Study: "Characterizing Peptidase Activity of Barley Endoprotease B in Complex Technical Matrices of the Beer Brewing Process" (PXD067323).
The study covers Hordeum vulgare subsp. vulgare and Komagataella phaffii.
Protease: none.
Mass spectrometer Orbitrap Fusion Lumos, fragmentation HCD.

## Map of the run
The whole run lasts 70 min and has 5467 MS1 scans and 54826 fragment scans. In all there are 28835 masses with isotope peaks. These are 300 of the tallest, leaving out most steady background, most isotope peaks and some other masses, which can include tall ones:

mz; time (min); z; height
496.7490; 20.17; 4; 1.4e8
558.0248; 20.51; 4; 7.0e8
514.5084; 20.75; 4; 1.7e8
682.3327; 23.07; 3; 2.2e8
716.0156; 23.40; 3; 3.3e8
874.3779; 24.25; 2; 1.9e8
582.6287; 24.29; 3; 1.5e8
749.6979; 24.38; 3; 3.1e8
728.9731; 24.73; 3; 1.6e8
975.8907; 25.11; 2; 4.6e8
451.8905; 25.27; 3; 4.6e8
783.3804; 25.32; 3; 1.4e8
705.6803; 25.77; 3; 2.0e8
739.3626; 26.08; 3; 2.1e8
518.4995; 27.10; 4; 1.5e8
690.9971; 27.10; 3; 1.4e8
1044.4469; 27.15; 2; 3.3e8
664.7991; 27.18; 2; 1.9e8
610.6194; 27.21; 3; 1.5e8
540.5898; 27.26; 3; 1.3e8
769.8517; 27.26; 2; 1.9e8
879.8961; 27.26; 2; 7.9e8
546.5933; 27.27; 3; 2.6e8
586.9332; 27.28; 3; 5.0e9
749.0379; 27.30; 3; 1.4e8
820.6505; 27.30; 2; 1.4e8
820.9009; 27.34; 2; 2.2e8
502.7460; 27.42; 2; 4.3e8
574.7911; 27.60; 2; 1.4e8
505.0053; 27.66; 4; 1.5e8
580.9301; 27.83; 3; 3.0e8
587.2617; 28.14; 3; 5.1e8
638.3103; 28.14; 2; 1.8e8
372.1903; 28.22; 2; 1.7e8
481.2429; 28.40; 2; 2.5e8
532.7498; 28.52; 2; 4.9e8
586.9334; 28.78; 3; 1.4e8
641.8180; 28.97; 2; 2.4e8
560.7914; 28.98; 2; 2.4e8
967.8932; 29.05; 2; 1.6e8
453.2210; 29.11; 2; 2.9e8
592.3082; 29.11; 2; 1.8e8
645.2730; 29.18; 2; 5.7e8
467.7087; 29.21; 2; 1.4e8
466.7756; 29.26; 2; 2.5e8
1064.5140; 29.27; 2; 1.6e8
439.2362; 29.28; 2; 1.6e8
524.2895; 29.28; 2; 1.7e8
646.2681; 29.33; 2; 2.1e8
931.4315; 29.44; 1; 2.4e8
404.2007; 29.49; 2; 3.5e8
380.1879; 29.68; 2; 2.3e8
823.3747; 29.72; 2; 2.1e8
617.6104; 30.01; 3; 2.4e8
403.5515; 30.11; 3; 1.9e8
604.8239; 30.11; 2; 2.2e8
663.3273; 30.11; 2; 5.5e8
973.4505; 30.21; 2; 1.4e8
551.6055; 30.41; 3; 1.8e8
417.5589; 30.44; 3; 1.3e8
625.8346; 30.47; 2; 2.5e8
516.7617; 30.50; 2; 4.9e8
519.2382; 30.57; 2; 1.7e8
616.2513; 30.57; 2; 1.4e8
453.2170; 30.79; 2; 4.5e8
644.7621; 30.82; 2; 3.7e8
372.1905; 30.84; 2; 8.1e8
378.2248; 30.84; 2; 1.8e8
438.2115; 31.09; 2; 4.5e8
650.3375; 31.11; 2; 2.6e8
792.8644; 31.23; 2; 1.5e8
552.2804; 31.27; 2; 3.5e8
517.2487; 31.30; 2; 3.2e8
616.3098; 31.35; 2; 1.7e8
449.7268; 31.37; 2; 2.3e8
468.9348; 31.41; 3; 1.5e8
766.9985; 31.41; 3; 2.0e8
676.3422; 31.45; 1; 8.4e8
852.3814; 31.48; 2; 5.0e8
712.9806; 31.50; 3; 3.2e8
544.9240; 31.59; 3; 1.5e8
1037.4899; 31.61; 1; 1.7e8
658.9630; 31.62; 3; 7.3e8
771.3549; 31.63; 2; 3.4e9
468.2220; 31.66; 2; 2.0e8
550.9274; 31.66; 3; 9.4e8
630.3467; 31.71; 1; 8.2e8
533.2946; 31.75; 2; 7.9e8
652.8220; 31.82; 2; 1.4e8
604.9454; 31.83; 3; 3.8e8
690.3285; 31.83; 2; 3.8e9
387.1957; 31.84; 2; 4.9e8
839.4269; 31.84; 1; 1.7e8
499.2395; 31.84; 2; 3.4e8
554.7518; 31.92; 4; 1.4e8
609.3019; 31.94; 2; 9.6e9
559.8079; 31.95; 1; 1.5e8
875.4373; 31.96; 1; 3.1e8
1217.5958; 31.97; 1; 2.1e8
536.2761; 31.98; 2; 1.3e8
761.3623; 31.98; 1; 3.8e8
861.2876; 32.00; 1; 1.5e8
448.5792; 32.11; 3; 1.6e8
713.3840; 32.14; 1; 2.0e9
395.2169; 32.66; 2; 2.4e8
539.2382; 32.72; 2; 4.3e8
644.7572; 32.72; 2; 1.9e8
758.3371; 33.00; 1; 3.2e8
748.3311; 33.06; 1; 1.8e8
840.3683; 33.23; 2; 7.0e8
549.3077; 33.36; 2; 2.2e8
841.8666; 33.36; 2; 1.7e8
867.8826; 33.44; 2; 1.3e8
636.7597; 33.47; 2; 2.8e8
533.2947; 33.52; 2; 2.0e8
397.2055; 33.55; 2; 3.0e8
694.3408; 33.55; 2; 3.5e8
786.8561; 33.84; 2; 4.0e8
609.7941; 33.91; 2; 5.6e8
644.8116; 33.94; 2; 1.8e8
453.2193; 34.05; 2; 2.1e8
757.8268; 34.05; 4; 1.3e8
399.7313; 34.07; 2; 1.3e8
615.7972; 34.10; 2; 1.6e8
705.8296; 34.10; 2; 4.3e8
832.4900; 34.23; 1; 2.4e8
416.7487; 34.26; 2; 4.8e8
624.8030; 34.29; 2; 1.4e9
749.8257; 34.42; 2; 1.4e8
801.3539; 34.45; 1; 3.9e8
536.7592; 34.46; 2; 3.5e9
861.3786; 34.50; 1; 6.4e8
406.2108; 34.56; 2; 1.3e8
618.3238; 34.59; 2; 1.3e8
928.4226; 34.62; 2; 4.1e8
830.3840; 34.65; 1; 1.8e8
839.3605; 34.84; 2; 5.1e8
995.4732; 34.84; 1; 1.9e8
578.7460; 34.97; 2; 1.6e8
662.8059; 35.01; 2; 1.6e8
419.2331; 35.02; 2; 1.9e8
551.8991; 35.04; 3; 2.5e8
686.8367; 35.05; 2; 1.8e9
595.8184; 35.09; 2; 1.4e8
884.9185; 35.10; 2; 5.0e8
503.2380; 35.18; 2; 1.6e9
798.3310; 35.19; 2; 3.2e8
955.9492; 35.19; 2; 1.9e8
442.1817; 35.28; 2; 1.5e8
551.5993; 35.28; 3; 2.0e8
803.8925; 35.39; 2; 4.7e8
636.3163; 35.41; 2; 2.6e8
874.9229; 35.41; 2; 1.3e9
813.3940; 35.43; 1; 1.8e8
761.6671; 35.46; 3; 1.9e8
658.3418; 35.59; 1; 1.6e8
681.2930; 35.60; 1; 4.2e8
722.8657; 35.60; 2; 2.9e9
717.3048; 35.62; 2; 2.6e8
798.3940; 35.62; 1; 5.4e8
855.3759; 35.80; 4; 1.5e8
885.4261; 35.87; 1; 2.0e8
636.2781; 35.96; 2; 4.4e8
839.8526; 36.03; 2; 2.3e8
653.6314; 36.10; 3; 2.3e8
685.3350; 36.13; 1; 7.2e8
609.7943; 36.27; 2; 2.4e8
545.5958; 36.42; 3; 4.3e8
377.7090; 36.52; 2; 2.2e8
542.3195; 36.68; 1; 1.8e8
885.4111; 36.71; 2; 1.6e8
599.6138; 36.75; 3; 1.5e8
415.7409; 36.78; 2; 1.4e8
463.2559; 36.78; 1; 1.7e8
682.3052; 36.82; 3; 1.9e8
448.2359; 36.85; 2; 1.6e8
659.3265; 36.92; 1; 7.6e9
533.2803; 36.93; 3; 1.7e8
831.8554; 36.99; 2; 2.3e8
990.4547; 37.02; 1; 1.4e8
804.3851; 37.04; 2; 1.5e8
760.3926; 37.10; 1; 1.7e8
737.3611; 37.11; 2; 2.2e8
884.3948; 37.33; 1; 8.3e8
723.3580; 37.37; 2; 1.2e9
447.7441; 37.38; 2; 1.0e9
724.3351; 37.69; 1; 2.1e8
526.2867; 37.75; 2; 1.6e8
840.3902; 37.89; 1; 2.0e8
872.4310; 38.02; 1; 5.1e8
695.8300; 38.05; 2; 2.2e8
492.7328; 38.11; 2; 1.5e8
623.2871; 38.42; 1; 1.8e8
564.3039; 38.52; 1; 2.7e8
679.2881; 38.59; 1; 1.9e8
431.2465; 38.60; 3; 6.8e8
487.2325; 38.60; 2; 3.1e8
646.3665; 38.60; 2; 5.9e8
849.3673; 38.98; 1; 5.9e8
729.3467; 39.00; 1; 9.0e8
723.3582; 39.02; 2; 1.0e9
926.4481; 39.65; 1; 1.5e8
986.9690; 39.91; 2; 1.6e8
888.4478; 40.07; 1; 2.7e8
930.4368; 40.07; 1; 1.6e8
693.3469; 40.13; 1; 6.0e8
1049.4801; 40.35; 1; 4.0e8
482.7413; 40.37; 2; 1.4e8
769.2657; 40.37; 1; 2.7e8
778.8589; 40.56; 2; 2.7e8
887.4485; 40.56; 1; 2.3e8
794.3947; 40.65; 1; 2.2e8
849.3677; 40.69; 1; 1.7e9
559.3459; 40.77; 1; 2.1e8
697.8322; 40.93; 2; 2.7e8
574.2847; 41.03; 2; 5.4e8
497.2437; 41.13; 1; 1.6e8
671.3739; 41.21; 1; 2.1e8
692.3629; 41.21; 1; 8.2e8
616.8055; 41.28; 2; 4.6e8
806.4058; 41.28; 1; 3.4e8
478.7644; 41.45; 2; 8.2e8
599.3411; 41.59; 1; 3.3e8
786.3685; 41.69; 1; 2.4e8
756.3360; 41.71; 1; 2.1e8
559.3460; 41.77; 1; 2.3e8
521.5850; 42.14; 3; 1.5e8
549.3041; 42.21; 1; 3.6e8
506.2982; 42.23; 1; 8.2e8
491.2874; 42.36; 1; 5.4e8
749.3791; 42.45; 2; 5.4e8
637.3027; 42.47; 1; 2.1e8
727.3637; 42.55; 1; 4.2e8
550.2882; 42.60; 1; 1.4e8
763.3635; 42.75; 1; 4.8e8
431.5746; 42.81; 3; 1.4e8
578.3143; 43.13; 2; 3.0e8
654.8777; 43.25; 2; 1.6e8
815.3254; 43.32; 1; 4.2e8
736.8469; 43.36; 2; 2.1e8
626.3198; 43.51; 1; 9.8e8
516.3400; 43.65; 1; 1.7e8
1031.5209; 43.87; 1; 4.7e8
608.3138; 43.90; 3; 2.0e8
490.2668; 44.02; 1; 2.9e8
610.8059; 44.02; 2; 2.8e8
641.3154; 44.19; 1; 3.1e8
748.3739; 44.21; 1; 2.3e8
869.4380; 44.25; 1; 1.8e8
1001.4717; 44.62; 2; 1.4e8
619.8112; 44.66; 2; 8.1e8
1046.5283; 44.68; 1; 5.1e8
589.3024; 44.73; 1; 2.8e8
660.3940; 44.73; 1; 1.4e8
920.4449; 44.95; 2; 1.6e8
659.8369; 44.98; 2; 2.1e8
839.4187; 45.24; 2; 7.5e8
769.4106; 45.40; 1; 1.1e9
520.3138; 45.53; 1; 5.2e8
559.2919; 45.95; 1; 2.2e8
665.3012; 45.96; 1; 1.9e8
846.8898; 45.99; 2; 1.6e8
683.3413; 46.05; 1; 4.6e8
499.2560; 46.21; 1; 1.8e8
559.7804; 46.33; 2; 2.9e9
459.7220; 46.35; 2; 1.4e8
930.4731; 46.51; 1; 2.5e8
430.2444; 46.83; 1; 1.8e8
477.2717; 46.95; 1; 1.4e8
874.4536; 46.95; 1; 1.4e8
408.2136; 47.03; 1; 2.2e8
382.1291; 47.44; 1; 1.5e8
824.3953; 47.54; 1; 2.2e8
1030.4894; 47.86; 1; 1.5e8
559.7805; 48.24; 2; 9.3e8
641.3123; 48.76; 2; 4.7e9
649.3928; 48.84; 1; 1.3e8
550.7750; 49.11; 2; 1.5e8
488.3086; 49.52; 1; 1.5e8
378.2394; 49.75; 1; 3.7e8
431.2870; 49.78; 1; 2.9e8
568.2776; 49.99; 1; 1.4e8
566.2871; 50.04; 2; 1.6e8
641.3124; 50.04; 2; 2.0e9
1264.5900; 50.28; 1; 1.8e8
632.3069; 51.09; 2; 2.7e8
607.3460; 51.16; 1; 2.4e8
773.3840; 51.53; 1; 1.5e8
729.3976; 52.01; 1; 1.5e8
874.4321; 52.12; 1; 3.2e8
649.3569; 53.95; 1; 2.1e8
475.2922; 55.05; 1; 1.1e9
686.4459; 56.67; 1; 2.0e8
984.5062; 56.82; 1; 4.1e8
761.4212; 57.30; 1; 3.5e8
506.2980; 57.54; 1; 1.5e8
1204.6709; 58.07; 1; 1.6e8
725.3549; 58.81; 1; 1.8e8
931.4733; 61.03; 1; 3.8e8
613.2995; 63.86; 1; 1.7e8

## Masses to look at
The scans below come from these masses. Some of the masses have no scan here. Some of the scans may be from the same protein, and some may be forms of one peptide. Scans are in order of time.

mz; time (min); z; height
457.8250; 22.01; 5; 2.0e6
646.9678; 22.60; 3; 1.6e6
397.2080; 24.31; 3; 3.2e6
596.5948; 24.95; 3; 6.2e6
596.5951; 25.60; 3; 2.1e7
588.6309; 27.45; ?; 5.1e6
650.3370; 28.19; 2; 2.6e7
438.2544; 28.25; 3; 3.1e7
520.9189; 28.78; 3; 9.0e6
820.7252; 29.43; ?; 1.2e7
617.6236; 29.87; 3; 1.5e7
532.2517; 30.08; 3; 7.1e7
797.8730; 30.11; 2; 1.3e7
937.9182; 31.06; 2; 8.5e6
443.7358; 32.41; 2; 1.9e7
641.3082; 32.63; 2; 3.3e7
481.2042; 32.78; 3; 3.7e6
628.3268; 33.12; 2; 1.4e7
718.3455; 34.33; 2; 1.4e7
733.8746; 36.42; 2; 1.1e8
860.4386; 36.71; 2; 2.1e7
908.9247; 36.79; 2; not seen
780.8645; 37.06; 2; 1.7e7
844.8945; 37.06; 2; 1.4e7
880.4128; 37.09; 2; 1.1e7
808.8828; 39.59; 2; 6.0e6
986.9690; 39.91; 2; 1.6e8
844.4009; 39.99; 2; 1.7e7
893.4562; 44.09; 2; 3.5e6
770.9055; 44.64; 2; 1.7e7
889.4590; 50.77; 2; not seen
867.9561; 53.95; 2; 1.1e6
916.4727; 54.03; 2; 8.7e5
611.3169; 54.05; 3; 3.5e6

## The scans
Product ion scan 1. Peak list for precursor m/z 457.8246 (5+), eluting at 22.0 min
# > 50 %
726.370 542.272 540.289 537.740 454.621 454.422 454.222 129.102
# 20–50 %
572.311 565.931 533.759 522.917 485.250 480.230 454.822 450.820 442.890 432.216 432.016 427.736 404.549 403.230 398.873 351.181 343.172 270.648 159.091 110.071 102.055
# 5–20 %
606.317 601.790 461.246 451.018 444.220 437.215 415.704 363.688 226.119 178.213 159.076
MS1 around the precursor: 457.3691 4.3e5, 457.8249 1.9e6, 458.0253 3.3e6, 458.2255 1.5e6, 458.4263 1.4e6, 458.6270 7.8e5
Labelled peaks:
- precursor-NH3(5+), 454.422
- y4, 540.289
- y8(2+), 542.272
- precursor-NH3(5+) isotope, 454.621
- y5, 726.370
- b9(2+), 537.740
- precursor-H2O(5+), 454.222
- y3, 403.230
- y6(2+), 427.736
- y10(3+), 442.890
- b8(2+), 480.230
- y7(2+), 485.250
- imm(E), 102.055
- y9(3+), 404.549
- y8-NH3(2+), 533.759
- b6(2+), 351.181
- b5, 572.311
- precursor-NH3(5+) 2nd isotope, 454.822
- b3, 343.172
- imm(W), 159.091
- imm(H), 110.071
- y4(2+), 270.648
- b4, 444.220
- y5(2+), 363.688
- y9(2+), 606.317
- b10(2+), 601.790
- b7(2+), 415.704
- a2, 159.076
Candidates, best first:
1. GERTKEEEDKNDKWHRVE 99%

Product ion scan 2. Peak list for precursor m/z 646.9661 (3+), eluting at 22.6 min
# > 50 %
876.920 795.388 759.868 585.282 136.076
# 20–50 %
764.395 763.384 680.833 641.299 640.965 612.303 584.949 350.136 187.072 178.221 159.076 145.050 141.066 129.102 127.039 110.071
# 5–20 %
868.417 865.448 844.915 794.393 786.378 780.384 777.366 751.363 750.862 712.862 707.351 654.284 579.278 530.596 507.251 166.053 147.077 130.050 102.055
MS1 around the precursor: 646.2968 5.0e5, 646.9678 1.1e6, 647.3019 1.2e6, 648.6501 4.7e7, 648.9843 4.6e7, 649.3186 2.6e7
Labelled peaks:
- imm(Y), 136.076
- y15(2+), 759.868
- y16(2+), 795.388
- y17(2+), 876.920
- y17(3+) isotope, 585.282
- a2, 159.076
- y17(3+), 584.949
- y13(2+), 680.833
- b2, 187.072
- b3, 350.136
- precursor-NH3(3+), 641.299
- y7, 764.395
- imm(H), 110.071
- y12(2+), 612.303
- y16-CH4SO(2+), 763.384
- precursor-H2O(3+), 640.965
- y1, 166.053
- y8, 865.448
- y17-CH4SO(2+), 844.915
- y16(3+), 530.596
- y16-H2O(2+), 786.378
- y15-H2O(2+) isotope, 751.363
- imm(E), 102.055
- y15-H2O(2+), 750.862
Candidates, best first:
1. GEYAGTHGTEATGEKKGVM[+15.9949] 90%

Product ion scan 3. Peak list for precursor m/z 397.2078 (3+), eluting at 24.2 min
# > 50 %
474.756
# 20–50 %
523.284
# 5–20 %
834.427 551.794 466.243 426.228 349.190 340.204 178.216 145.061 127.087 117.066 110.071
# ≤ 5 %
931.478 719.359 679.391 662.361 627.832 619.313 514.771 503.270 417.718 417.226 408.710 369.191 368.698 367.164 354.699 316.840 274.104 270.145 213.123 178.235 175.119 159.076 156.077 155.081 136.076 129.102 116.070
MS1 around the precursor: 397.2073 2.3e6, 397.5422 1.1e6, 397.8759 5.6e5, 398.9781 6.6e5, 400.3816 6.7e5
Labelled peaks:
- y9(2+), 474.756
- y10(2+), 523.284
- y9-NH3(2+), 466.243
- y11(2+), 551.794
- y6(2+), 340.204
- y8(2+), 426.228
- y10(3+), 349.190
- a2, 117.066
- internal GP-CO, 127.087
- b2, 145.061
- y8-NH3, 834.427
- y10-NH3(2+), 514.771
- y9-NH3, 931.478
- internal GP, 155.081
- y9(3+), 316.840
- y2, 213.123
- y8-NH3(2+), 417.718
- internal DRP, 369.191
- y8-H2O(2+), 417.226
- y1, 116.070
- y3, 270.145
- internal PPGD, 367.164
- y6, 679.391
Candidates, best first:
1. SGPPGDRPRGPP 99%

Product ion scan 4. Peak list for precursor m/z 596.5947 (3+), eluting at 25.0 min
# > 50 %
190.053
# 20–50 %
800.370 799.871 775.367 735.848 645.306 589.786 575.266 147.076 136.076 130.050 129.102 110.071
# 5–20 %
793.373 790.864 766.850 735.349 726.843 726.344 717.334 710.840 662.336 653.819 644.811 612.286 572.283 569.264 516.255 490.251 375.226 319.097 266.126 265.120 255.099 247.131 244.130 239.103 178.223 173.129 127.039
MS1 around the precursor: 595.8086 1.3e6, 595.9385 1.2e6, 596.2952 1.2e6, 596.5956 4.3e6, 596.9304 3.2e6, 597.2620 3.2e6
Labelled peaks:
- b1, 190.053
- imm(Y), 136.076
- y14(2+) isotope, 800.370
- y6-NH3, 645.306
- y11(2+), 589.786
- precursor-CH4SO(3+), 575.266
- y14(2+), 799.871
- imm(H), 110.071
- y1-H2O, 130.050
- y13(2+) isotope, 735.848
- b2, 319.097
- y13(2+), 735.349
- y14-H2O(2+), 790.864
- y13-NH3(2+), 726.843
- y12(2+), 653.819
- internal DK, 244.130
- y13-H2O(2+), 726.344
- y4, 490.251
- y6, 662.336
- y12-H2O(2+), 644.811
- internal QH, 266.126
- y3, 375.226
- b2-CH4SO, 255.099
- y2, 247.131
Candidates, best first:
1. [+42.0106]-M[+15.9949]EYQGQHGHATDKVE 99%

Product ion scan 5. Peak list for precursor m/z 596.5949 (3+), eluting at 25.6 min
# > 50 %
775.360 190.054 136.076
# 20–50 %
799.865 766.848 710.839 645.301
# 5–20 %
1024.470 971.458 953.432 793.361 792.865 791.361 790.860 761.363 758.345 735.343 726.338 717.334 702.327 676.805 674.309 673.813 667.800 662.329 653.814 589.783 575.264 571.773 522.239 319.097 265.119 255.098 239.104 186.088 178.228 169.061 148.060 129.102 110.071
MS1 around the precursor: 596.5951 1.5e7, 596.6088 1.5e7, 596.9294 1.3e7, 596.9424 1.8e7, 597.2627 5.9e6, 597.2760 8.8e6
The same precursor as scan 4. Recurring here: that scan's b1, b2, y11(2+), y12(2+), y13(2+) and y14(2+).
Labelled peaks:
- imm(Y), 136.076
- b1, 190.054
- y14(2+), 799.865
- y11(2+), 589.783
- internal QG, 186.088
- y13(2+), 735.343
- b2, 319.097
- precursor-CH4SO(3+), 575.264
- y14-NH3(2+), 791.361
- y14-H2O(2+), 790.860
- y13-H2O(2+), 726.338
- y12(2+), 653.814
- b2-CH4SO, 255.098
- imm(H), 110.071
- y1, 148.060
Candidates, best first:
1. [+42.0106]-M[+15.9949]EYQGQHGHATDKVE 90%

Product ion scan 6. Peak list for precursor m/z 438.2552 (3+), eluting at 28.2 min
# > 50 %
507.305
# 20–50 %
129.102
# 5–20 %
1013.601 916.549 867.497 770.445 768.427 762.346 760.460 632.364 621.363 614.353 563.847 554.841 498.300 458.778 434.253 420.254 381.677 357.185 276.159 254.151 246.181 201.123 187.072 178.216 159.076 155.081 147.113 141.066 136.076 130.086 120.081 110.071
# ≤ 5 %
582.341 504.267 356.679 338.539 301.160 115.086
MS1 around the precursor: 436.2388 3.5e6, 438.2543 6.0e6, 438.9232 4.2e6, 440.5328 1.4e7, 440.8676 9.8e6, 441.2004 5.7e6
Labelled peaks:
- y9(2+), 507.305
- y1-H2O, 129.102
- y1, 147.113
- y8, 916.549
- y2, 246.181
- y10(2+), 563.847
- b2, 187.072
- y11(2+), 621.363
- y6, 760.460
- a2, 159.076
- y8(2+), 458.778
- internal PG, 155.081
- y9, 1013.601
- y1-NH3, 130.086
- y5, 632.364
- y9-H2O(2+), 498.300
- internal PGV, 254.151
- y5-H2O, 614.353
- y10-H2O(2+), 554.841
- y9(3+), 338.539
- y4, 504.267
Candidates, best first:
1. ADLPGVKKEEVK 99%

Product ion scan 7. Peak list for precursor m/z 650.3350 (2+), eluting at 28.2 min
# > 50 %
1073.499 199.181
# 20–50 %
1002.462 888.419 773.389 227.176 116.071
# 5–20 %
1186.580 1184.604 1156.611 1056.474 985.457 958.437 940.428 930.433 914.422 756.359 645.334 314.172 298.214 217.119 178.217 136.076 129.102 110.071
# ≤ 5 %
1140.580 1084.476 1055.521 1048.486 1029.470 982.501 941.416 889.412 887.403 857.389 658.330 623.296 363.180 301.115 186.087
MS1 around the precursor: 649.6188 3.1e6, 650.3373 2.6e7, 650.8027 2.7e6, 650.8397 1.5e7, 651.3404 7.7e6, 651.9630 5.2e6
Labelled peaks:
- y10, 1073.499
- a2, 199.181
- y9, 1002.462
- b2, 227.176
- y7, 773.389
- y1, 116.071
- y8, 888.419
- y6, 645.334
- y10-NH3, 1056.474
- y7-NH3, 756.359
- y2, 217.119
- b11, 1184.604
- y11, 1186.580
- a11, 1156.611
- b3, 298.214
- internal AN, 186.087
- internal AND, 301.115
- b9, 982.501
Candidates, best first:
1. IIANDQGNRTTP 99%

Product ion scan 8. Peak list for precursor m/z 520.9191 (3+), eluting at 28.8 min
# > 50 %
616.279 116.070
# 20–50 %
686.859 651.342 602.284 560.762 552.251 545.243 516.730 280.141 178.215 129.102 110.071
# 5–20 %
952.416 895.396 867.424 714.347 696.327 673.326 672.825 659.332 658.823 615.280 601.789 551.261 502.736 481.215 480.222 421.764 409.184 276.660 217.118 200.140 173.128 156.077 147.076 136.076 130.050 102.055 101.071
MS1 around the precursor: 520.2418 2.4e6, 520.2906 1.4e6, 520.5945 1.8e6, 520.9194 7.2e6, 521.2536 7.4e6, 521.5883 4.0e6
Labelled peaks:
- y1, 116.070
- b13(2+), 616.279
- b12(2+), 552.251
- imm(H), 110.071
- b3, 280.141
- b11(2+), 516.730
- b4, 409.184
- b6, 551.261
- b5, 480.222
- b14(2+) isotope, 673.326
- b14(2+), 672.825
- b10, 895.396
- y2, 217.118
- b15-H2O(2+), 714.347
- imm(Q), 101.071
- imm(E), 102.055
Candidates, best first:
1. AAHEAASEAGHAQITP 99%

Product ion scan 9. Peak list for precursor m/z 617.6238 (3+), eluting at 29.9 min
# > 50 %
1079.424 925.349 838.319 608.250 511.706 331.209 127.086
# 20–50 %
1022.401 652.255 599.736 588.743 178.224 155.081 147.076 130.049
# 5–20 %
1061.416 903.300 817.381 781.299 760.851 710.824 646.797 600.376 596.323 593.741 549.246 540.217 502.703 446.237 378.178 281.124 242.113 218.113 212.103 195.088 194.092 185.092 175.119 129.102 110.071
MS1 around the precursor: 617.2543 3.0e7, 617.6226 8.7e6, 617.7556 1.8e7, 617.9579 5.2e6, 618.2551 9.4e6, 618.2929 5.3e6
Labelled peaks:
- y1, 147.076
- y1-NH3, 130.049
- b17(2+), 710.824
- b2, 195.088
- b20(2+), 817.381
- y2, 218.113
- imm(H), 110.071
- b15(2+), 646.797
Candidates, best first:
1. GHGGFTGGPTGTHGAAGVGGAQ 60%

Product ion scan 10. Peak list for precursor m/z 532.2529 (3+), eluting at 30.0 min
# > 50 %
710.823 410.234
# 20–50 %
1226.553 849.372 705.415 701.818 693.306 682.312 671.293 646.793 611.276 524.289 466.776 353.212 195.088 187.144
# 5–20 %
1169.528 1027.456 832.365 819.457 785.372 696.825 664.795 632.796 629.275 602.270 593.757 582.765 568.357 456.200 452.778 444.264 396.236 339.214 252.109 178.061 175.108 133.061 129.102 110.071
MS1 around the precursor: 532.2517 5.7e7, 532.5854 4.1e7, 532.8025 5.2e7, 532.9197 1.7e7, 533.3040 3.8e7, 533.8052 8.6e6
Labelled peaks:
- b17(2+), 710.823
- b2, 195.088
- b14(2+), 611.276
- b16(2+), 682.312
- b15(2+), 646.793
- b8, 671.293
- b17-H2O(2+), 701.818
- imm(H), 110.071
- b3, 252.109
- b5, 456.200
- y2, 175.108
- b14-H2O(2+), 602.270
- b13(2+), 582.765
- b12, 1027.456
Candidates, best first:
1. GHGGFTGGPTGTHGAAGVG 99%

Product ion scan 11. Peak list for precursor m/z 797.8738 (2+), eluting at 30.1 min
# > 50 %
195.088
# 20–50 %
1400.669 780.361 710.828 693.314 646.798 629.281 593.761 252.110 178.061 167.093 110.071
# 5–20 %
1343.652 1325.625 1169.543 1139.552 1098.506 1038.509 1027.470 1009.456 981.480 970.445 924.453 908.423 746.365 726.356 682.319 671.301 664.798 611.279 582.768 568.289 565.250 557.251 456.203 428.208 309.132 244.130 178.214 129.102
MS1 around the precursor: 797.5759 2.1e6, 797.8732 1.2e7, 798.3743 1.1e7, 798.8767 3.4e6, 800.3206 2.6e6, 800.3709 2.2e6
Same neutral mass as scan 10, in a different charge state and at about the same time. Recurring here: that scan's b5, b8, b12, b13(2+), b14(2+), b15(2+), b16(2+) and b17(2+).
Labelled peaks:
- b2, 195.088
- y17, 1400.669
- imm(H), 110.071
- a2, 167.093
- b17(2+), 710.828
- b15(2+), 646.798
- b3, 252.110
- y7, 568.289
- y14, 1139.552
- b14(2+), 611.279
- b16(2+), 682.319
- y13, 1038.509
- b12, 1027.470
- b5, 456.203
- b4, 309.132
- y11, 924.453
- y16, 1343.652
- a5, 428.208
- b8, 671.301
- b6, 557.251
- y9, 726.356
- b11-H2O, 908.423
- b12-H2O, 1009.456
- y12, 981.480
- y16-H2O, 1325.625
- b13(2+), 582.768
Candidates, best first:
1. GHGGFTGGPTGTHGAAGVG 99%

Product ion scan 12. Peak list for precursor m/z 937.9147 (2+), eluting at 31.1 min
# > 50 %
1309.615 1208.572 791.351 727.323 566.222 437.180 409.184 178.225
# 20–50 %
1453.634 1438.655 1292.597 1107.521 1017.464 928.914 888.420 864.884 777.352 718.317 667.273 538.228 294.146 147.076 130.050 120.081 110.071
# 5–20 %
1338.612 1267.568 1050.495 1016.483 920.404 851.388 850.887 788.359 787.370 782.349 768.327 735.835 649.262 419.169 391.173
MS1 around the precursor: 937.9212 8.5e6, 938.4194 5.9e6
Labelled peaks:
- b4, 437.180
- b5, 566.222
- a4, 409.184
- b16(2+), 791.351
- y13, 1309.615
- b15(2+), 727.323
- y12, 1208.572
- b15, 1453.634
- imm(H), 110.071
- y14, 1438.655
- y11, 1107.521
- y1, 147.076
- a5, 538.228
- b6, 667.273
- precursor-H2O(2+), 928.914
- y2, 294.146
- y7-H2O, 718.317
- b17(2+), 864.884
- imm(F), 120.081
- y1-NH3, 130.050
- y13-NH3, 1292.597
- b6-H2O, 649.262
- b4-H2O, 419.169
- b13, 1267.568
- y10, 1050.495
- b16-H2O(2+), 782.349
- y15(2+), 788.359
- b7, 768.327
- b14, 1338.612
Candidates, best first:
1. [-17.0265]-QTSHETTGGTRGAADQFQ 99%

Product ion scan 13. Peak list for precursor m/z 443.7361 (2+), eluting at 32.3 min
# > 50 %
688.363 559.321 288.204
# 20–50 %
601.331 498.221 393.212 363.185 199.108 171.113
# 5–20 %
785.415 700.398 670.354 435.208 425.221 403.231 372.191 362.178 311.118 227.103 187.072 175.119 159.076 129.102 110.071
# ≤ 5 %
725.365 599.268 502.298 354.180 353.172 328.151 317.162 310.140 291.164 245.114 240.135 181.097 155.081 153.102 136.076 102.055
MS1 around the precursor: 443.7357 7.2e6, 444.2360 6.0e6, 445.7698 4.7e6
Labelled peaks:
- y2, 288.204
- y6, 688.363
- y5, 559.321
- y7(2+), 393.212
- b2, 199.108
- a2, 171.113
- internal PEGVD, 498.221
- internal PE, 227.103
- y7, 785.415
- y1, 175.119
- y6-H2O, 670.354
- internal EG, 187.072
- internal EG-CO, 159.076
- y3, 403.231
- b6, 599.268
- b3, 328.151
- imm(E), 102.055
- b2-H2O, 181.097
- b3-H2O, 310.140
- y4, 502.298
Candidates, best first:
1. TPEGVDIR 99%

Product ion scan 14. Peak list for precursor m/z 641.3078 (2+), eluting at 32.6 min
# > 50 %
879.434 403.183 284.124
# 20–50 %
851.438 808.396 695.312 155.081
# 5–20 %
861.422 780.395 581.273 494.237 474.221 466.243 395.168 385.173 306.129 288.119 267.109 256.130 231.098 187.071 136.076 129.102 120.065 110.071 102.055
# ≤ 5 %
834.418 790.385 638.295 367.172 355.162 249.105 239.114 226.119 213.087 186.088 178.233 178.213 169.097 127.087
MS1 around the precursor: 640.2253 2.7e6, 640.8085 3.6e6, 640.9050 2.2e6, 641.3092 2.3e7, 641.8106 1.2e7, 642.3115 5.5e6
Labelled peaks:
- y4, 403.183
- b10, 879.434
- internal PGE, 284.124
- b9, 808.396
- internal PG, 155.081
- a10, 851.438
- b8, 695.312
- y2-H2O, 231.098
- y4-H2O, 385.173
- b5, 494.237
- imm(H), 110.071
- y3-H2O, 288.119
- b4, 395.168
- b10-H2O, 861.422
- b2, 267.109
- y5, 474.221
- y1, 120.065
- b6, 581.273
- internal EG, 187.071
- a5, 466.243
- y1-H2O, 102.055
- y3, 306.129
- b9-H2O, 790.385
- internal APGE, 355.162
- internal APG, 226.119
- internal PG-CO, 127.087
- internal AP, 169.097
- b7, 638.295
- a4, 367.172
- a2, 239.114
Candidates, best first:
1. HEGAVSGGLAPGET 99%

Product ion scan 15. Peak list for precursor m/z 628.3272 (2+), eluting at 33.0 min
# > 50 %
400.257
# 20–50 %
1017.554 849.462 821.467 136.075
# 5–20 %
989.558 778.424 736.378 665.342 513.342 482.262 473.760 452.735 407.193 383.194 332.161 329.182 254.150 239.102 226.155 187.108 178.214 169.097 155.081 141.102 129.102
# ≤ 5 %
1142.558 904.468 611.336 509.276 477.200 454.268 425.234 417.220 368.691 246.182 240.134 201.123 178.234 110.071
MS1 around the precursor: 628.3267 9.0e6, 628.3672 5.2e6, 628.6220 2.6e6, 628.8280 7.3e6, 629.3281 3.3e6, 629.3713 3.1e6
Labelled peaks:
- b8, 849.462
- a8, 821.467
- imm(Y), 136.075
- b10, 1017.554
- y2, 239.102
- y4, 407.193
- b7, 778.424
- a10, 989.558
- b9(2+), 473.760
- internal PAY, 332.161
- internal PREPGQ, 665.342
- b8(2+), 425.234
- y11, 1142.558
- internal APA, 240.134
- b10(2+), 509.276
Candidates, best first:
1. IPREPGQAPAYG 90%

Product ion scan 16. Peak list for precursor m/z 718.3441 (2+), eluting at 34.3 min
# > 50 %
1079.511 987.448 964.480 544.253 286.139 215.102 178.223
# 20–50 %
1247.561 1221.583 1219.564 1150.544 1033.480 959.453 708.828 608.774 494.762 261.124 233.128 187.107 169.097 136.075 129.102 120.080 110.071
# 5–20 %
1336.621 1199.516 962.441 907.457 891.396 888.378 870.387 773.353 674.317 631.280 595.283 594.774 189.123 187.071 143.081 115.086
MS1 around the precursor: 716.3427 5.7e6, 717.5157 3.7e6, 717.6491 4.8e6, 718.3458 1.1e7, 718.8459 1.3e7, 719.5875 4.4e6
Labelled peaks:
- y11, 1079.511
- b2, 215.102
- b3, 286.139
- y10, 964.480
- b11, 987.448
- b13, 1247.561
- y12, 1150.544
- internal PY, 261.124
- a13, 1219.564
- imm(Y), 136.075
- a11, 959.453
- a2, 187.107
- internal PY-CO, 233.128
- y13, 1221.583
- internal AP, 169.097
- y2, 189.123
- internal AA-CO, 115.086
- internal DA, 187.071
- internal AA, 143.081
- y14, 1336.621
- y9, 907.457
Candidates, best first:
1. VDAADGSGRSAPYVA 99%

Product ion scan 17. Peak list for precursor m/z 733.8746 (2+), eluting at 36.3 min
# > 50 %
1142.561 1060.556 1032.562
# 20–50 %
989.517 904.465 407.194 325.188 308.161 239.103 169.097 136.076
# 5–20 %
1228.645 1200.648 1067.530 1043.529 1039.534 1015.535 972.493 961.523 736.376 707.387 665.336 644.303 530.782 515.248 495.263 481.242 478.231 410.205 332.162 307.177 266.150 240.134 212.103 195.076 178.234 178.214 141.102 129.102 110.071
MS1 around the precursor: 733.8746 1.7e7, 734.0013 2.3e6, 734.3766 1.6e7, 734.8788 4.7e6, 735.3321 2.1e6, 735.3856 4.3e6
Against scan 15, this peptide measures about 211.09 Da heavier. The peaks in common include scan 15's y2, y4 and y11. Moved by the same mass, divided by the ion's charge: that scan's b7 to 989.517 (b9 here), b8 to 1060.556 (b10 here), b8(2+) to 530.782 (b10(2+) here), b10 to 1228.645 (b12 here).
Labelled peaks:
- y11, 1142.561
- b10, 1060.556
- a10, 1032.562
- b3, 325.188
- b3-NH3, 308.161
- y4, 407.194
- internal AP, 169.097
- imm(Y), 136.076
- y2, 239.103
- b9, 989.517
- b12, 1228.645
- b10-NH3, 1043.529
- internal AP-CO, 141.102
- b2, 212.103
- a12, 1200.648
- b10(2+), 530.782
- internal PAY, 332.162
- a9, 961.523
- internal APA, 240.134
- internal PREPGQ, 665.336
- b9-NH3, 972.493
- b6, 707.387
- b2-NH3, 195.076
- y5, 478.231
- b9(2+), 495.263
- b3-H2O, 307.177
Candidates, best first:
1. NPIPREPGQAPAYG 90%

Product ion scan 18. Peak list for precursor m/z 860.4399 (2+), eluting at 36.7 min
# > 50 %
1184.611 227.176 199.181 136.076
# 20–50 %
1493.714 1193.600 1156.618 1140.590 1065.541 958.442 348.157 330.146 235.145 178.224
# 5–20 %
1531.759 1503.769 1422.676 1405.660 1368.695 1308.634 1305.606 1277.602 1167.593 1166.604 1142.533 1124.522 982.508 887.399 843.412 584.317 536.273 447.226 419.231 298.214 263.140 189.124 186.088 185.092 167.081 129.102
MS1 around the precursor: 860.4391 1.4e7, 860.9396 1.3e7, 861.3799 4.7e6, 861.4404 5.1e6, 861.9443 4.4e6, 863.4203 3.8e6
Against scan 7, the neutral mass is about 420.21 Da heavier. Shared peaks include scan 7's b2, b3, b9 and b11. Moved by the same mass: that scan's y1 to 536.273 (y5 here), y6 to 1065.541 (y10 here), y7 to 1193.600 (y11 here), y8 to 1308.634 (y12 here), y9 to 1422.676 (y13 here).
Labelled peaks:
- a2, 199.181
- imm(Y), 136.076
- b2, 227.176
- b11, 1184.611
- y14, 1493.714
- internal PSY, 348.157
- a11, 1156.618
- internal PSY-H2O, 330.146
- y10, 1065.541
- internal YV-CO, 235.145
- y11, 1193.600
- internal PS, 185.092
- y13, 1422.676
- y5, 536.273
- y12, 1308.634
- internal PSYV, 447.226
- b11-NH3, 1167.593
- internal YV, 263.140
- b13, 1368.695
- y2, 189.124
- a14, 1503.769
- b11-H2O, 1166.604
- b3, 298.214
- internal PS-H2O, 167.081
- y13-NH3, 1405.660
- b14, 1531.759
- b9, 982.508
- internal AN, 186.088
Candidates, best first:
1. IIANDQGNRTTPSYVA 99%

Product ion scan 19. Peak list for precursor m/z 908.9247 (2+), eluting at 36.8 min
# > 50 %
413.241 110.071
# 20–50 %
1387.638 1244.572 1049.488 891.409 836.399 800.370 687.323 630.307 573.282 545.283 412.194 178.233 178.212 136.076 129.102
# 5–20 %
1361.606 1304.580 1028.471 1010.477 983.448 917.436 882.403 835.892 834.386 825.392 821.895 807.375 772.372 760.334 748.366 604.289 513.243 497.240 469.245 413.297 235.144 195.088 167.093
Labelled peaks:
- imm(H), 110.071
- a6, 545.283
- b6, 573.282
- y5, 412.194
- y15, 1244.572
- b18(2+), 800.370
- b7, 630.307
- b12, 1049.488
- b16-H2O, 1387.638
- b19(2+) isotope, 836.399
- b8, 687.323
- y11, 882.403
- b19(2+), 835.892
- internal GH-CO, 167.093
- b9, 834.386
- internal GH, 195.088
- y12, 983.448
- y10, 825.392
- b10-H2O, 917.436
- b15, 1304.580
- y10-H2O, 807.375
- y6, 513.243
Candidates, best first:
1. [-17.0265]-QPVAGHGGFTGGPTGTHGAAG 99%

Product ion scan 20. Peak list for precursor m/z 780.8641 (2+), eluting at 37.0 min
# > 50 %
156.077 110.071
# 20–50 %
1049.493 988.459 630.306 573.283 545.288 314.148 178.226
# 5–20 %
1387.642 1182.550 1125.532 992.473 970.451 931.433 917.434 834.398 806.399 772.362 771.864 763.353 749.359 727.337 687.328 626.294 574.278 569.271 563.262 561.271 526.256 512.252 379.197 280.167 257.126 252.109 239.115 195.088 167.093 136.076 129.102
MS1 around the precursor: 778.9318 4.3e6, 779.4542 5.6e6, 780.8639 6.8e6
Compared with scan 19, this peptide measures about 256.12 Da lighter. Recurring here: scan 19's b6, b7, b8, b9 and b12. Shifted by that mass: that scan's y5 to 156.077 (y1 here), y6 to 257.126 (y2 here), y10 to 569.271 (y6 here), y11 to 626.294 (y7 here), y12 to 727.337 (y8 here).
Labelled peaks:
- y1, 156.077
- imm(H), 110.071
- a6, 545.288
- y11, 988.459
- b12, 1049.493
- b6, 573.283
- b7, 630.306
- y3, 314.148
- b9, 834.398
- y2, 257.126
- a9, 806.399
- y7, 626.294
- a3, 280.167
- b8, 687.328
- y12(2+), 563.262
- internal GH-CO, 167.093
- y5, 512.252
- y6, 569.271
- b4, 379.197
- y10, 931.433
- y11-H2O, 970.451
- y8, 727.337
- internal GH, 195.088
- b10-H2O, 917.434
- y2-H2O, 239.115
- b11, 992.473
- precursor-NH3(2+), 772.362
- y13, 1182.550
- precursor-H2O(2+), 771.864
- b16-H2O, 1387.642
- y12, 1125.532
Candidates, best first:
1. [-17.0265]-QPVAGHGGFTGGPTGTH 99%

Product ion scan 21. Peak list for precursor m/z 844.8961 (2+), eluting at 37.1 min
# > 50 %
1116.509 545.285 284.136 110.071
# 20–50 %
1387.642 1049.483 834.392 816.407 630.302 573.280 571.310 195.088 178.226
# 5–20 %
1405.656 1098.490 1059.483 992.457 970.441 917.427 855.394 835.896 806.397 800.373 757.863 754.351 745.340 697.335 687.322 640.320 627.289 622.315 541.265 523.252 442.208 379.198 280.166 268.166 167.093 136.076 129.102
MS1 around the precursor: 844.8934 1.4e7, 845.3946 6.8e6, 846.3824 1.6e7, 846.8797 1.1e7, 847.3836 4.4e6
Against scan 19, the neutral mass is about 128.06 Da lighter. The peaks in common include that scan's b6, b7, b8, b9, b12 and b18(2+). Shifted by that mass: that scan's y5 to 284.136 (y3 here), y10 to 697.335 (y8 here), y11 to 754.351 (y9 here), y12 to 855.394 (y10 here), y15 to 1116.509 (y13 here).
Labelled peaks:
- imm(H), 110.071
- y3, 284.136
- y13, 1116.509
- a6, 545.285
- b6, 573.280
- b12, 1049.483
- b9, 834.392
- internal GH, 195.088
- b16-H2O, 1387.642
- b7, 630.302
- b8, 687.322
- y12, 1059.483
- y9, 754.351
- a3, 280.166
- a9, 806.397
- y14(2+), 627.289
- precursor-H2O(2+), 835.896
- y10, 855.394
- internal GH-CO, 167.093
- internal PVA, 268.166
- y8, 697.335
- b4, 379.198
- y5, 442.208
- b10-H2O, 917.427
- b11, 992.457
- b16, 1405.656
- y13-H2O, 1098.490
- b18(2+), 800.373
Candidates, best first:
1. [-17.0265]-QPVAGHGGFTGGPTGTHGA 99%

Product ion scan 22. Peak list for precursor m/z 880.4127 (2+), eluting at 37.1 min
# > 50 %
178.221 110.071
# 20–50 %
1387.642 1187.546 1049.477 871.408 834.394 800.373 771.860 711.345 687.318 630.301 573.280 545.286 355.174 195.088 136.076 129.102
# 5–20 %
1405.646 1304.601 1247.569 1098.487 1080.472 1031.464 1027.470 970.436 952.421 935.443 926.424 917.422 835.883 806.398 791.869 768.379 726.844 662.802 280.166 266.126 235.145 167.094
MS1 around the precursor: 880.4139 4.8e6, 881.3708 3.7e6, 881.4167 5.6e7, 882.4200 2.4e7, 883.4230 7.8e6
Relative to scan 19, the neutral mass is about 57.02 Da lighter. The peaks in common include scan 19's b6, b7, b8, b9, b12, b15, b18(2+) and b19(2+). Shifted by that mass: that scan's y5 to 355.174 (y4 here), y10 to 768.379 (y9 here), y12 to 926.424 (y11 here), y15 to 1187.546 (y14 here).
Labelled peaks:
- imm(H), 110.071
- y14, 1187.546
- a6, 545.286
- y4, 355.174
- b6, 573.280
- b12, 1049.477
- internal GH, 195.088
- b16-H2O, 1387.642
- b18(2+), 800.373
- precursor-H2O(2+), 871.408
- b8, 687.318
- b9, 834.394
- y8, 711.345
- b17(2+), 771.860
- b7, 630.301
- b16, 1405.646
- y11, 926.424
- a3, 280.166
- b19(2+), 835.883
- internal GH-CO, 167.094
- b10, 935.443
- internal AGH, 266.126
- y17(2+), 726.844
- a9, 806.398
- b15, 1304.601
- b12-H2O, 1031.464
- y15(2+), 662.802
- b14, 1247.569
- y9, 768.379
- b10-H2O, 917.422
- b18-NH3(2+), 791.869
Candidates, best first:
1. [-17.0265]-QPVAGHGGFTGGPTGTHGAA 99%

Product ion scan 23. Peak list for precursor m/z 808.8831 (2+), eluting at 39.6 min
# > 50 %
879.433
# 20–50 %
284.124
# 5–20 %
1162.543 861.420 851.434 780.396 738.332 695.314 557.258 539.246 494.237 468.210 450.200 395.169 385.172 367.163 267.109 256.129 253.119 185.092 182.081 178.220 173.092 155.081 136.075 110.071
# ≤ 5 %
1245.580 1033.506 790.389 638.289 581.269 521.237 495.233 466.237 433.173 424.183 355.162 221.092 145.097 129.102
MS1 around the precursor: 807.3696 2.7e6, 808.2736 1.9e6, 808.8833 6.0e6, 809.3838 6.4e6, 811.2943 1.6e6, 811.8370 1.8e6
Against scan 14, this peptide measures about 335.15 Da heavier. Shared peaks include that scan's b2, b4, b5, b6, b7, b8 and b10. Moved by the same mass: scan 14's y4 to 738.332 (y7 here).
Labelled peaks:
- b10, 879.433
- internal PGE, 284.124
- y7, 738.332
- internal PGET, 385.172
- a10, 851.434
- b13, 1162.543
- b5, 494.237
- b8, 695.314
- y2, 253.119
- y1, 182.081
- imm(Y), 136.075
- imm(H), 110.071
- internal PG, 155.081
- b2, 267.109
- internal TA, 173.092
- internal PGETTA, 557.258
- b4, 395.169
- b10-H2O, 861.420
- internal APGE, 355.162
- b6, 581.269
- b7, 638.289
- internal TA-CO, 145.097
- b14-H2O, 1245.580
- b9-H2O, 790.389
- b12, 1033.506
Candidates, best first:
1. HEGAVSGGLAPGETTAY 99%

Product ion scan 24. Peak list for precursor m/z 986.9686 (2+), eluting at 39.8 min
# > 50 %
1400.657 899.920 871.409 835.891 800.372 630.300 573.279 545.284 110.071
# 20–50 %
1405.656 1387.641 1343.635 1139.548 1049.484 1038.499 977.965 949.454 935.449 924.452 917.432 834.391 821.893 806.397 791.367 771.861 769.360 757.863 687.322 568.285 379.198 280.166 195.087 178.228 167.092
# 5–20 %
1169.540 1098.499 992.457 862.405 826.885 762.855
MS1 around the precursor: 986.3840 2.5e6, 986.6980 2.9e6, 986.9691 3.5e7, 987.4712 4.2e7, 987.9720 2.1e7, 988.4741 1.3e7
Compared with scan 19, the neutral mass is about 156.09 Da heavier. Shared peaks include scan 19's b6, b7, b8, b9, b12, b18(2+) and b19(2+). Shifted by that mass: that scan's y5 to 568.285 (y7 here), y11 to 1038.499 (y13 here), y12 to 1139.548 (y14 here), y15 to 1400.657 (y17 here).
Labelled peaks:
- imm(H), 110.071
- a6, 545.284
- b18(2+), 800.372
- b6, 573.279
- b19(2+), 835.891
- b21(2+), 899.920
- y17, 1400.657
- b20(2+), 871.409
- b7, 630.300
- y7, 568.285
- b12, 1049.484
- b9, 834.391
- b8, 687.322
- b17(2+), 771.861
- b16-H2O, 1387.641
- b22(2+), 949.454
- b16, 1405.656
- internal GH, 195.087
- precursor-H2O(2+), 977.965
- a3, 280.166
- a9, 806.397
- b18-H2O(2+), 791.367
- y13, 1038.499
- b10-H2O, 917.432
- internal GH-CO, 167.092
- y14, 1139.548
- y16, 1343.635
- b4, 379.198
- y11, 924.452
- y18(2+), 769.360
- b17-H2O(2+), 762.855
- b11, 992.457
- b20-H2O(2+), 862.405
- b19-H2O(2+), 826.885
Candidates, best first:
1. [-17.0265]-QPVAGHGGFTGGPTGTHGAAGVG 99%

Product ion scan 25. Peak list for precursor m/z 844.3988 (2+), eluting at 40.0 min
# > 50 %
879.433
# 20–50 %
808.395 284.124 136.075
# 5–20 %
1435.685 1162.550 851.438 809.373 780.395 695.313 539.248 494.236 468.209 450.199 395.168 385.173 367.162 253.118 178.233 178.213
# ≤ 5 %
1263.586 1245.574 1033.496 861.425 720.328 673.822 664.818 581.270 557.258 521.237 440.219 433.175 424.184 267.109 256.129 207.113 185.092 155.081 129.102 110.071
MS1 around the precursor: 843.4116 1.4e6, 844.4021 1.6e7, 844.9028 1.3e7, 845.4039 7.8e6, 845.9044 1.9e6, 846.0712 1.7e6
Relative to scan 23, the neutral mass is about 71.03 Da heavier. Recurring here: scan 23's b2, b4, b5, b6, b8, b10 and b13. Shifted by that mass: that scan's y1 to 253.118 (y2 here), y7 to 809.373 (y8 here).
Labelled peaks:
- b10, 879.433
- imm(Y), 136.075
- b9, 808.395
- internal PGE, 284.124
- y2, 253.118
- a10, 851.438
- y8, 809.373
- b5, 494.236
- internal PGET, 385.173
- b16, 1435.685
- b13, 1162.550
- b8, 695.313
- b4, 395.168
- b10-H2O, 861.425
- internal PG, 155.081
- internal PGETTA, 557.258
- b15-H2O(2+), 673.822
- b2, 267.109
- b6, 581.270
- imm(H), 110.071
- b10(2+), 440.219
Candidates, best first:
1. HEGAVSGGLAPGETTAYA 99%

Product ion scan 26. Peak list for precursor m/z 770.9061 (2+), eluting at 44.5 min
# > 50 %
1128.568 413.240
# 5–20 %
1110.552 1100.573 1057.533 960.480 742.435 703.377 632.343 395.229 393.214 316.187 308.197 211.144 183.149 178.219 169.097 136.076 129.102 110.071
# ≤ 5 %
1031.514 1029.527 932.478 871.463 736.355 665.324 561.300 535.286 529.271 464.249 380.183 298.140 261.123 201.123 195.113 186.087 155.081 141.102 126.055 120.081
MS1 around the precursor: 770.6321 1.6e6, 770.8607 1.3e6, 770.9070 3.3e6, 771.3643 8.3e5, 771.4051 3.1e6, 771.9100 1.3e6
Labelled peaks:
- y4, 413.240
- b13, 1128.568
- y3, 316.187
- b8, 703.377
- a13, 1100.573
- b12, 1057.533
- internal PPL, 308.197
- internal PL, 211.144
- b13-H2O, 1110.552
- b7, 632.343
- b2, 169.097
- internal PL-CO, 183.149
- internal PPPT, 393.214
- y4-H2O, 395.229
- internal PP, 195.113
- b6, 561.300
- b5, 464.249
- internal PPTPAA, 535.286
- internal PAE, 298.140
- y2-H2O, 201.123
- a2, 141.102
- b10, 871.463
Candidates, best first:
1. APPPTPAAPAEGAPPLS 99%

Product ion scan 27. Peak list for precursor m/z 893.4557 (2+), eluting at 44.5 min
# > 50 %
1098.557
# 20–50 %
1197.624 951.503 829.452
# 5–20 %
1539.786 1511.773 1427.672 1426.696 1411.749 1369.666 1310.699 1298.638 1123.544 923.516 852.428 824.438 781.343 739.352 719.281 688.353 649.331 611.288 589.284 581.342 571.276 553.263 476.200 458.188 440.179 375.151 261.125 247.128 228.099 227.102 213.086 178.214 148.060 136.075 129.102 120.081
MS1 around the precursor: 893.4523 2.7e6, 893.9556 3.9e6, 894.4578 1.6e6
Labelled peaks:
- y10, 1098.557
- y11, 1197.624
- b14, 1426.696
- b15, 1539.786
- b6-H2O, 571.276
- b6, 589.284
- b12, 1298.638
- y2, 247.128
- internal PRNQD, 611.288
- y12, 1310.699
- y13, 1411.749
- a15, 1511.773
- b5-H2O, 458.188
- b3-H2O, 228.099
- y1, 148.060
- b4, 375.151
- b13, 1369.666
- b5, 476.200
- b7, 688.353
Candidates, best first:
1. SSAETLVPRNQDAGLVE 99%

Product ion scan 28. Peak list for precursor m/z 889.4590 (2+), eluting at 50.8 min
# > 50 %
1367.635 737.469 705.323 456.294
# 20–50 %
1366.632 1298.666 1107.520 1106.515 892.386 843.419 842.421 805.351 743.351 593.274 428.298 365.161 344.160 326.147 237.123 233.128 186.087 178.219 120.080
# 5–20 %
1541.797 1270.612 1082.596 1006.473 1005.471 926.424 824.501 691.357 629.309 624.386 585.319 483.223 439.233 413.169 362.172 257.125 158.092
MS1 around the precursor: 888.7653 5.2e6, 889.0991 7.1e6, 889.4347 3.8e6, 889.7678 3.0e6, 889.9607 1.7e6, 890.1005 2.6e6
Labelled peaks:
- b4, 456.294
- b7, 737.469
- imm(F), 120.080
- a4, 428.298
- y2, 237.123
- b13, 1298.666
- b8, 824.501
- b16, 1541.797
- b6, 624.386
- b11, 1082.596
- b14-H2O(2+), 691.357
- b12(2+), 585.319
Candidates, best first:
1. RSIVPAISGSNSETAAFA 90%

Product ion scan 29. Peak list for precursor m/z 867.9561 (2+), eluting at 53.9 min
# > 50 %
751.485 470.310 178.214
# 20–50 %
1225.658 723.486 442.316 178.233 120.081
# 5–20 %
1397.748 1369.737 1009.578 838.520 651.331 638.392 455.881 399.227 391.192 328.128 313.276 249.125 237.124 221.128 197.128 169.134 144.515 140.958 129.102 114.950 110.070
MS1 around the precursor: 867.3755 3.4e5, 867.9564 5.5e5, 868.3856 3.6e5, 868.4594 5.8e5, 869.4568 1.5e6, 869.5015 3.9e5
Labelled peaks:
- b4, 470.310
- b7, 751.485
- imm(F), 120.081
- a4, 442.316
- b12, 1225.658
- a7, 723.486
- internal TF-CO, 221.128
- b14, 1397.748
- y2, 237.124
- b10, 1009.578
- b8, 838.520
- internal TF, 249.125
Candidates, best first:
1. RSIIPAISGNSETATFA 99%

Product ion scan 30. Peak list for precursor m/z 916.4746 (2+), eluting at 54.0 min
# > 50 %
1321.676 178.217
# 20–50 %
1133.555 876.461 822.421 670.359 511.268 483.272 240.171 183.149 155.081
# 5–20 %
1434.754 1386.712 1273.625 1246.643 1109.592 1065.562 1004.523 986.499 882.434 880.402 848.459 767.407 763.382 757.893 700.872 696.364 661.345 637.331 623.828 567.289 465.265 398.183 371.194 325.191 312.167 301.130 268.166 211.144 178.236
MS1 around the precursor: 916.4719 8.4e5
Labelled peaks:
- y12, 1321.676
- b8, 822.421
- internal GP, 155.081
- internal PI-CO, 183.149
- a5, 483.272
- b5, 511.268
- y8, 882.434
- y12(2+), 661.345
- y10, 1109.592
- y7, 767.407
- b12(2+), 637.331
- b12, 1273.625
- b13, 1386.712
- internal GPI, 268.166
- b4, 398.183
- internal IQE, 371.194
- y6, 696.364
- y13, 1434.754
- internal PI, 211.144
- b3, 301.130
- b14(2+), 757.893
Candidates, best first:
1. GWGPIPDVKDAHIQELG 99%

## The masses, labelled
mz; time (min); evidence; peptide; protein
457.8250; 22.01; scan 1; GERTKEEEDKNDKWHRVE; a variant or close relative of SHSP domain-containing protein (A0A8I6WN26)
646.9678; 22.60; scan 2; GEYAGTHGTEATGEKKGVM[+15.9949]; Predicted protein (F2D383)
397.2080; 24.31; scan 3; SGPPGDRPRGPP; Predicted protein (F2CQ57)
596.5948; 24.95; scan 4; [+42.0106]-M[+15.9949]EYQGQHGHATDKVE; Predicted protein (F2D383)
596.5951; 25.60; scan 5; [+42.0106]-M[+15.9949]EYQGQHGHATDKVE; Predicted protein (F2D383)
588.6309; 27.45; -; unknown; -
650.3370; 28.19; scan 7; IIANDQGNRTTP; Predicted protein (F2DYT5)
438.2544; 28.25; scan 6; ADLPGVKKEEVK; SHSP domain-containing protein (A0A8I6WN26)
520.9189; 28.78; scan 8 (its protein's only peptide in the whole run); AAHEAASEAGHAQITP; Chaperone protein ClpB1 (F2E1V5) (rests on one peptide)
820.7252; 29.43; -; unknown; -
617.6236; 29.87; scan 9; GHGGFTGGPTGTHGAAGVGGAQ (uncertain); Predicted protein (F2D383), if the peptide is right
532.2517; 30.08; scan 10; GHGGFTGGPTGTHGAAGVG; Predicted protein (F2D383)
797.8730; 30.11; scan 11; GHGGFTGGPTGTHGAAGVG; Predicted protein (F2D383)
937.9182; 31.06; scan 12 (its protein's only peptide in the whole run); [-17.0265]-QTSHETTGGTRGAADQFQ; chitinase (F2DJR4) (rests on one peptide)
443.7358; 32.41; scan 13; TPEGVDIR; Malate synthase (A0A8I6X558)
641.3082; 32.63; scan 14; HEGAVSGGLAPGET; dhn11
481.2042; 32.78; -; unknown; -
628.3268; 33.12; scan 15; IPREPGQAPAYG; dhn11
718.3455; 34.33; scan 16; VDAADGSGRSAPYVA; Predicted protein (F2EC58)
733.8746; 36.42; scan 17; NPIPREPGQAPAYG; dhn11
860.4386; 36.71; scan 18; IIANDQGNRTTPSYVA; Predicted protein (F2DYT5)
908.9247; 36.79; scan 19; [-17.0265]-QPVAGHGGFTGGPTGTHGAAG; Predicted protein (F2D383)
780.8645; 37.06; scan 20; [-17.0265]-QPVAGHGGFTGGPTGTH; Predicted protein (F2D383)
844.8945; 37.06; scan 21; [-17.0265]-QPVAGHGGFTGGPTGTHGA; Predicted protein (F2D383)
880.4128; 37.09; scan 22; [-17.0265]-QPVAGHGGFTGGPTGTHGAA; Predicted protein (F2D383)
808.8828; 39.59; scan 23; HEGAVSGGLAPGETTAY; dhn11
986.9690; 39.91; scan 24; [-17.0265]-QPVAGHGGFTGGPTGTHGAAGVG; Predicted protein (F2D383)
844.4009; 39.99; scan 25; HEGAVSGGLAPGETTAYA; dhn11
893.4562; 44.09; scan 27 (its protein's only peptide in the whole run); SSAETLVPRNQDAGLVE; Cytochrome b-c1 complex subunit Rieske, mitochondrial (F2DQW5) (rests on one peptide)
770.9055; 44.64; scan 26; APPPTPAAPAEGAPPLS; Reticulon-like protein (F2DHE3)
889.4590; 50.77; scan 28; RSIVPAISGSNSETAAFA; a variant or close relative of SHSP domain-containing protein (A0A8I6WN26)
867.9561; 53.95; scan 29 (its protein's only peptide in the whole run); RSIIPAISGNSETATFA; SHSP domain-containing protein (A0A8I6WW92) (rests on one peptide)
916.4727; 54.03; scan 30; GWGPIPDVKDAHIQELG; Predicted protein (F2EC58)
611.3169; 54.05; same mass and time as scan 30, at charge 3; GWGPIPDVKDAHIQELG; Predicted protein (F2EC58)

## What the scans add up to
- Scans 1, 6 and 28: 3 peptides of SHSP domain-containing protein (LOC123439249, A0A8I6WN26, Hordeum vulgare) or of its close relatives.
- Scans 2, 4, 5, 10, 11, 19, 20, 21, 22 and 24: 8 peptides of Predicted protein (LOC123452065, F2D383, Hordeum vulgare). These scans cover residues 1-15, 19-41 and 109-127 of its 139 residues. Scan 9 may belong here too.
- Scans 7 and 18: 2 peptides of Predicted protein (LOC123445429, F2DYT5, Hordeum vulgare). These scans cover residues 30-45 of its 648 residues.
- Scans 14, 15, 17, 23 and 25: 5 peptides of Dehydrin 11 (dhn11, Q9ZTR8, Hordeum vulgare). These scans cover residues 30-43 and 88-105 of its 232 residues.
- Scans 16 and 30: 2 peptides of Predicted protein (LOC123429535, F2EC58, Hordeum vulgare). These scans cover residues 34-50 and 87-101 of its 122 residues.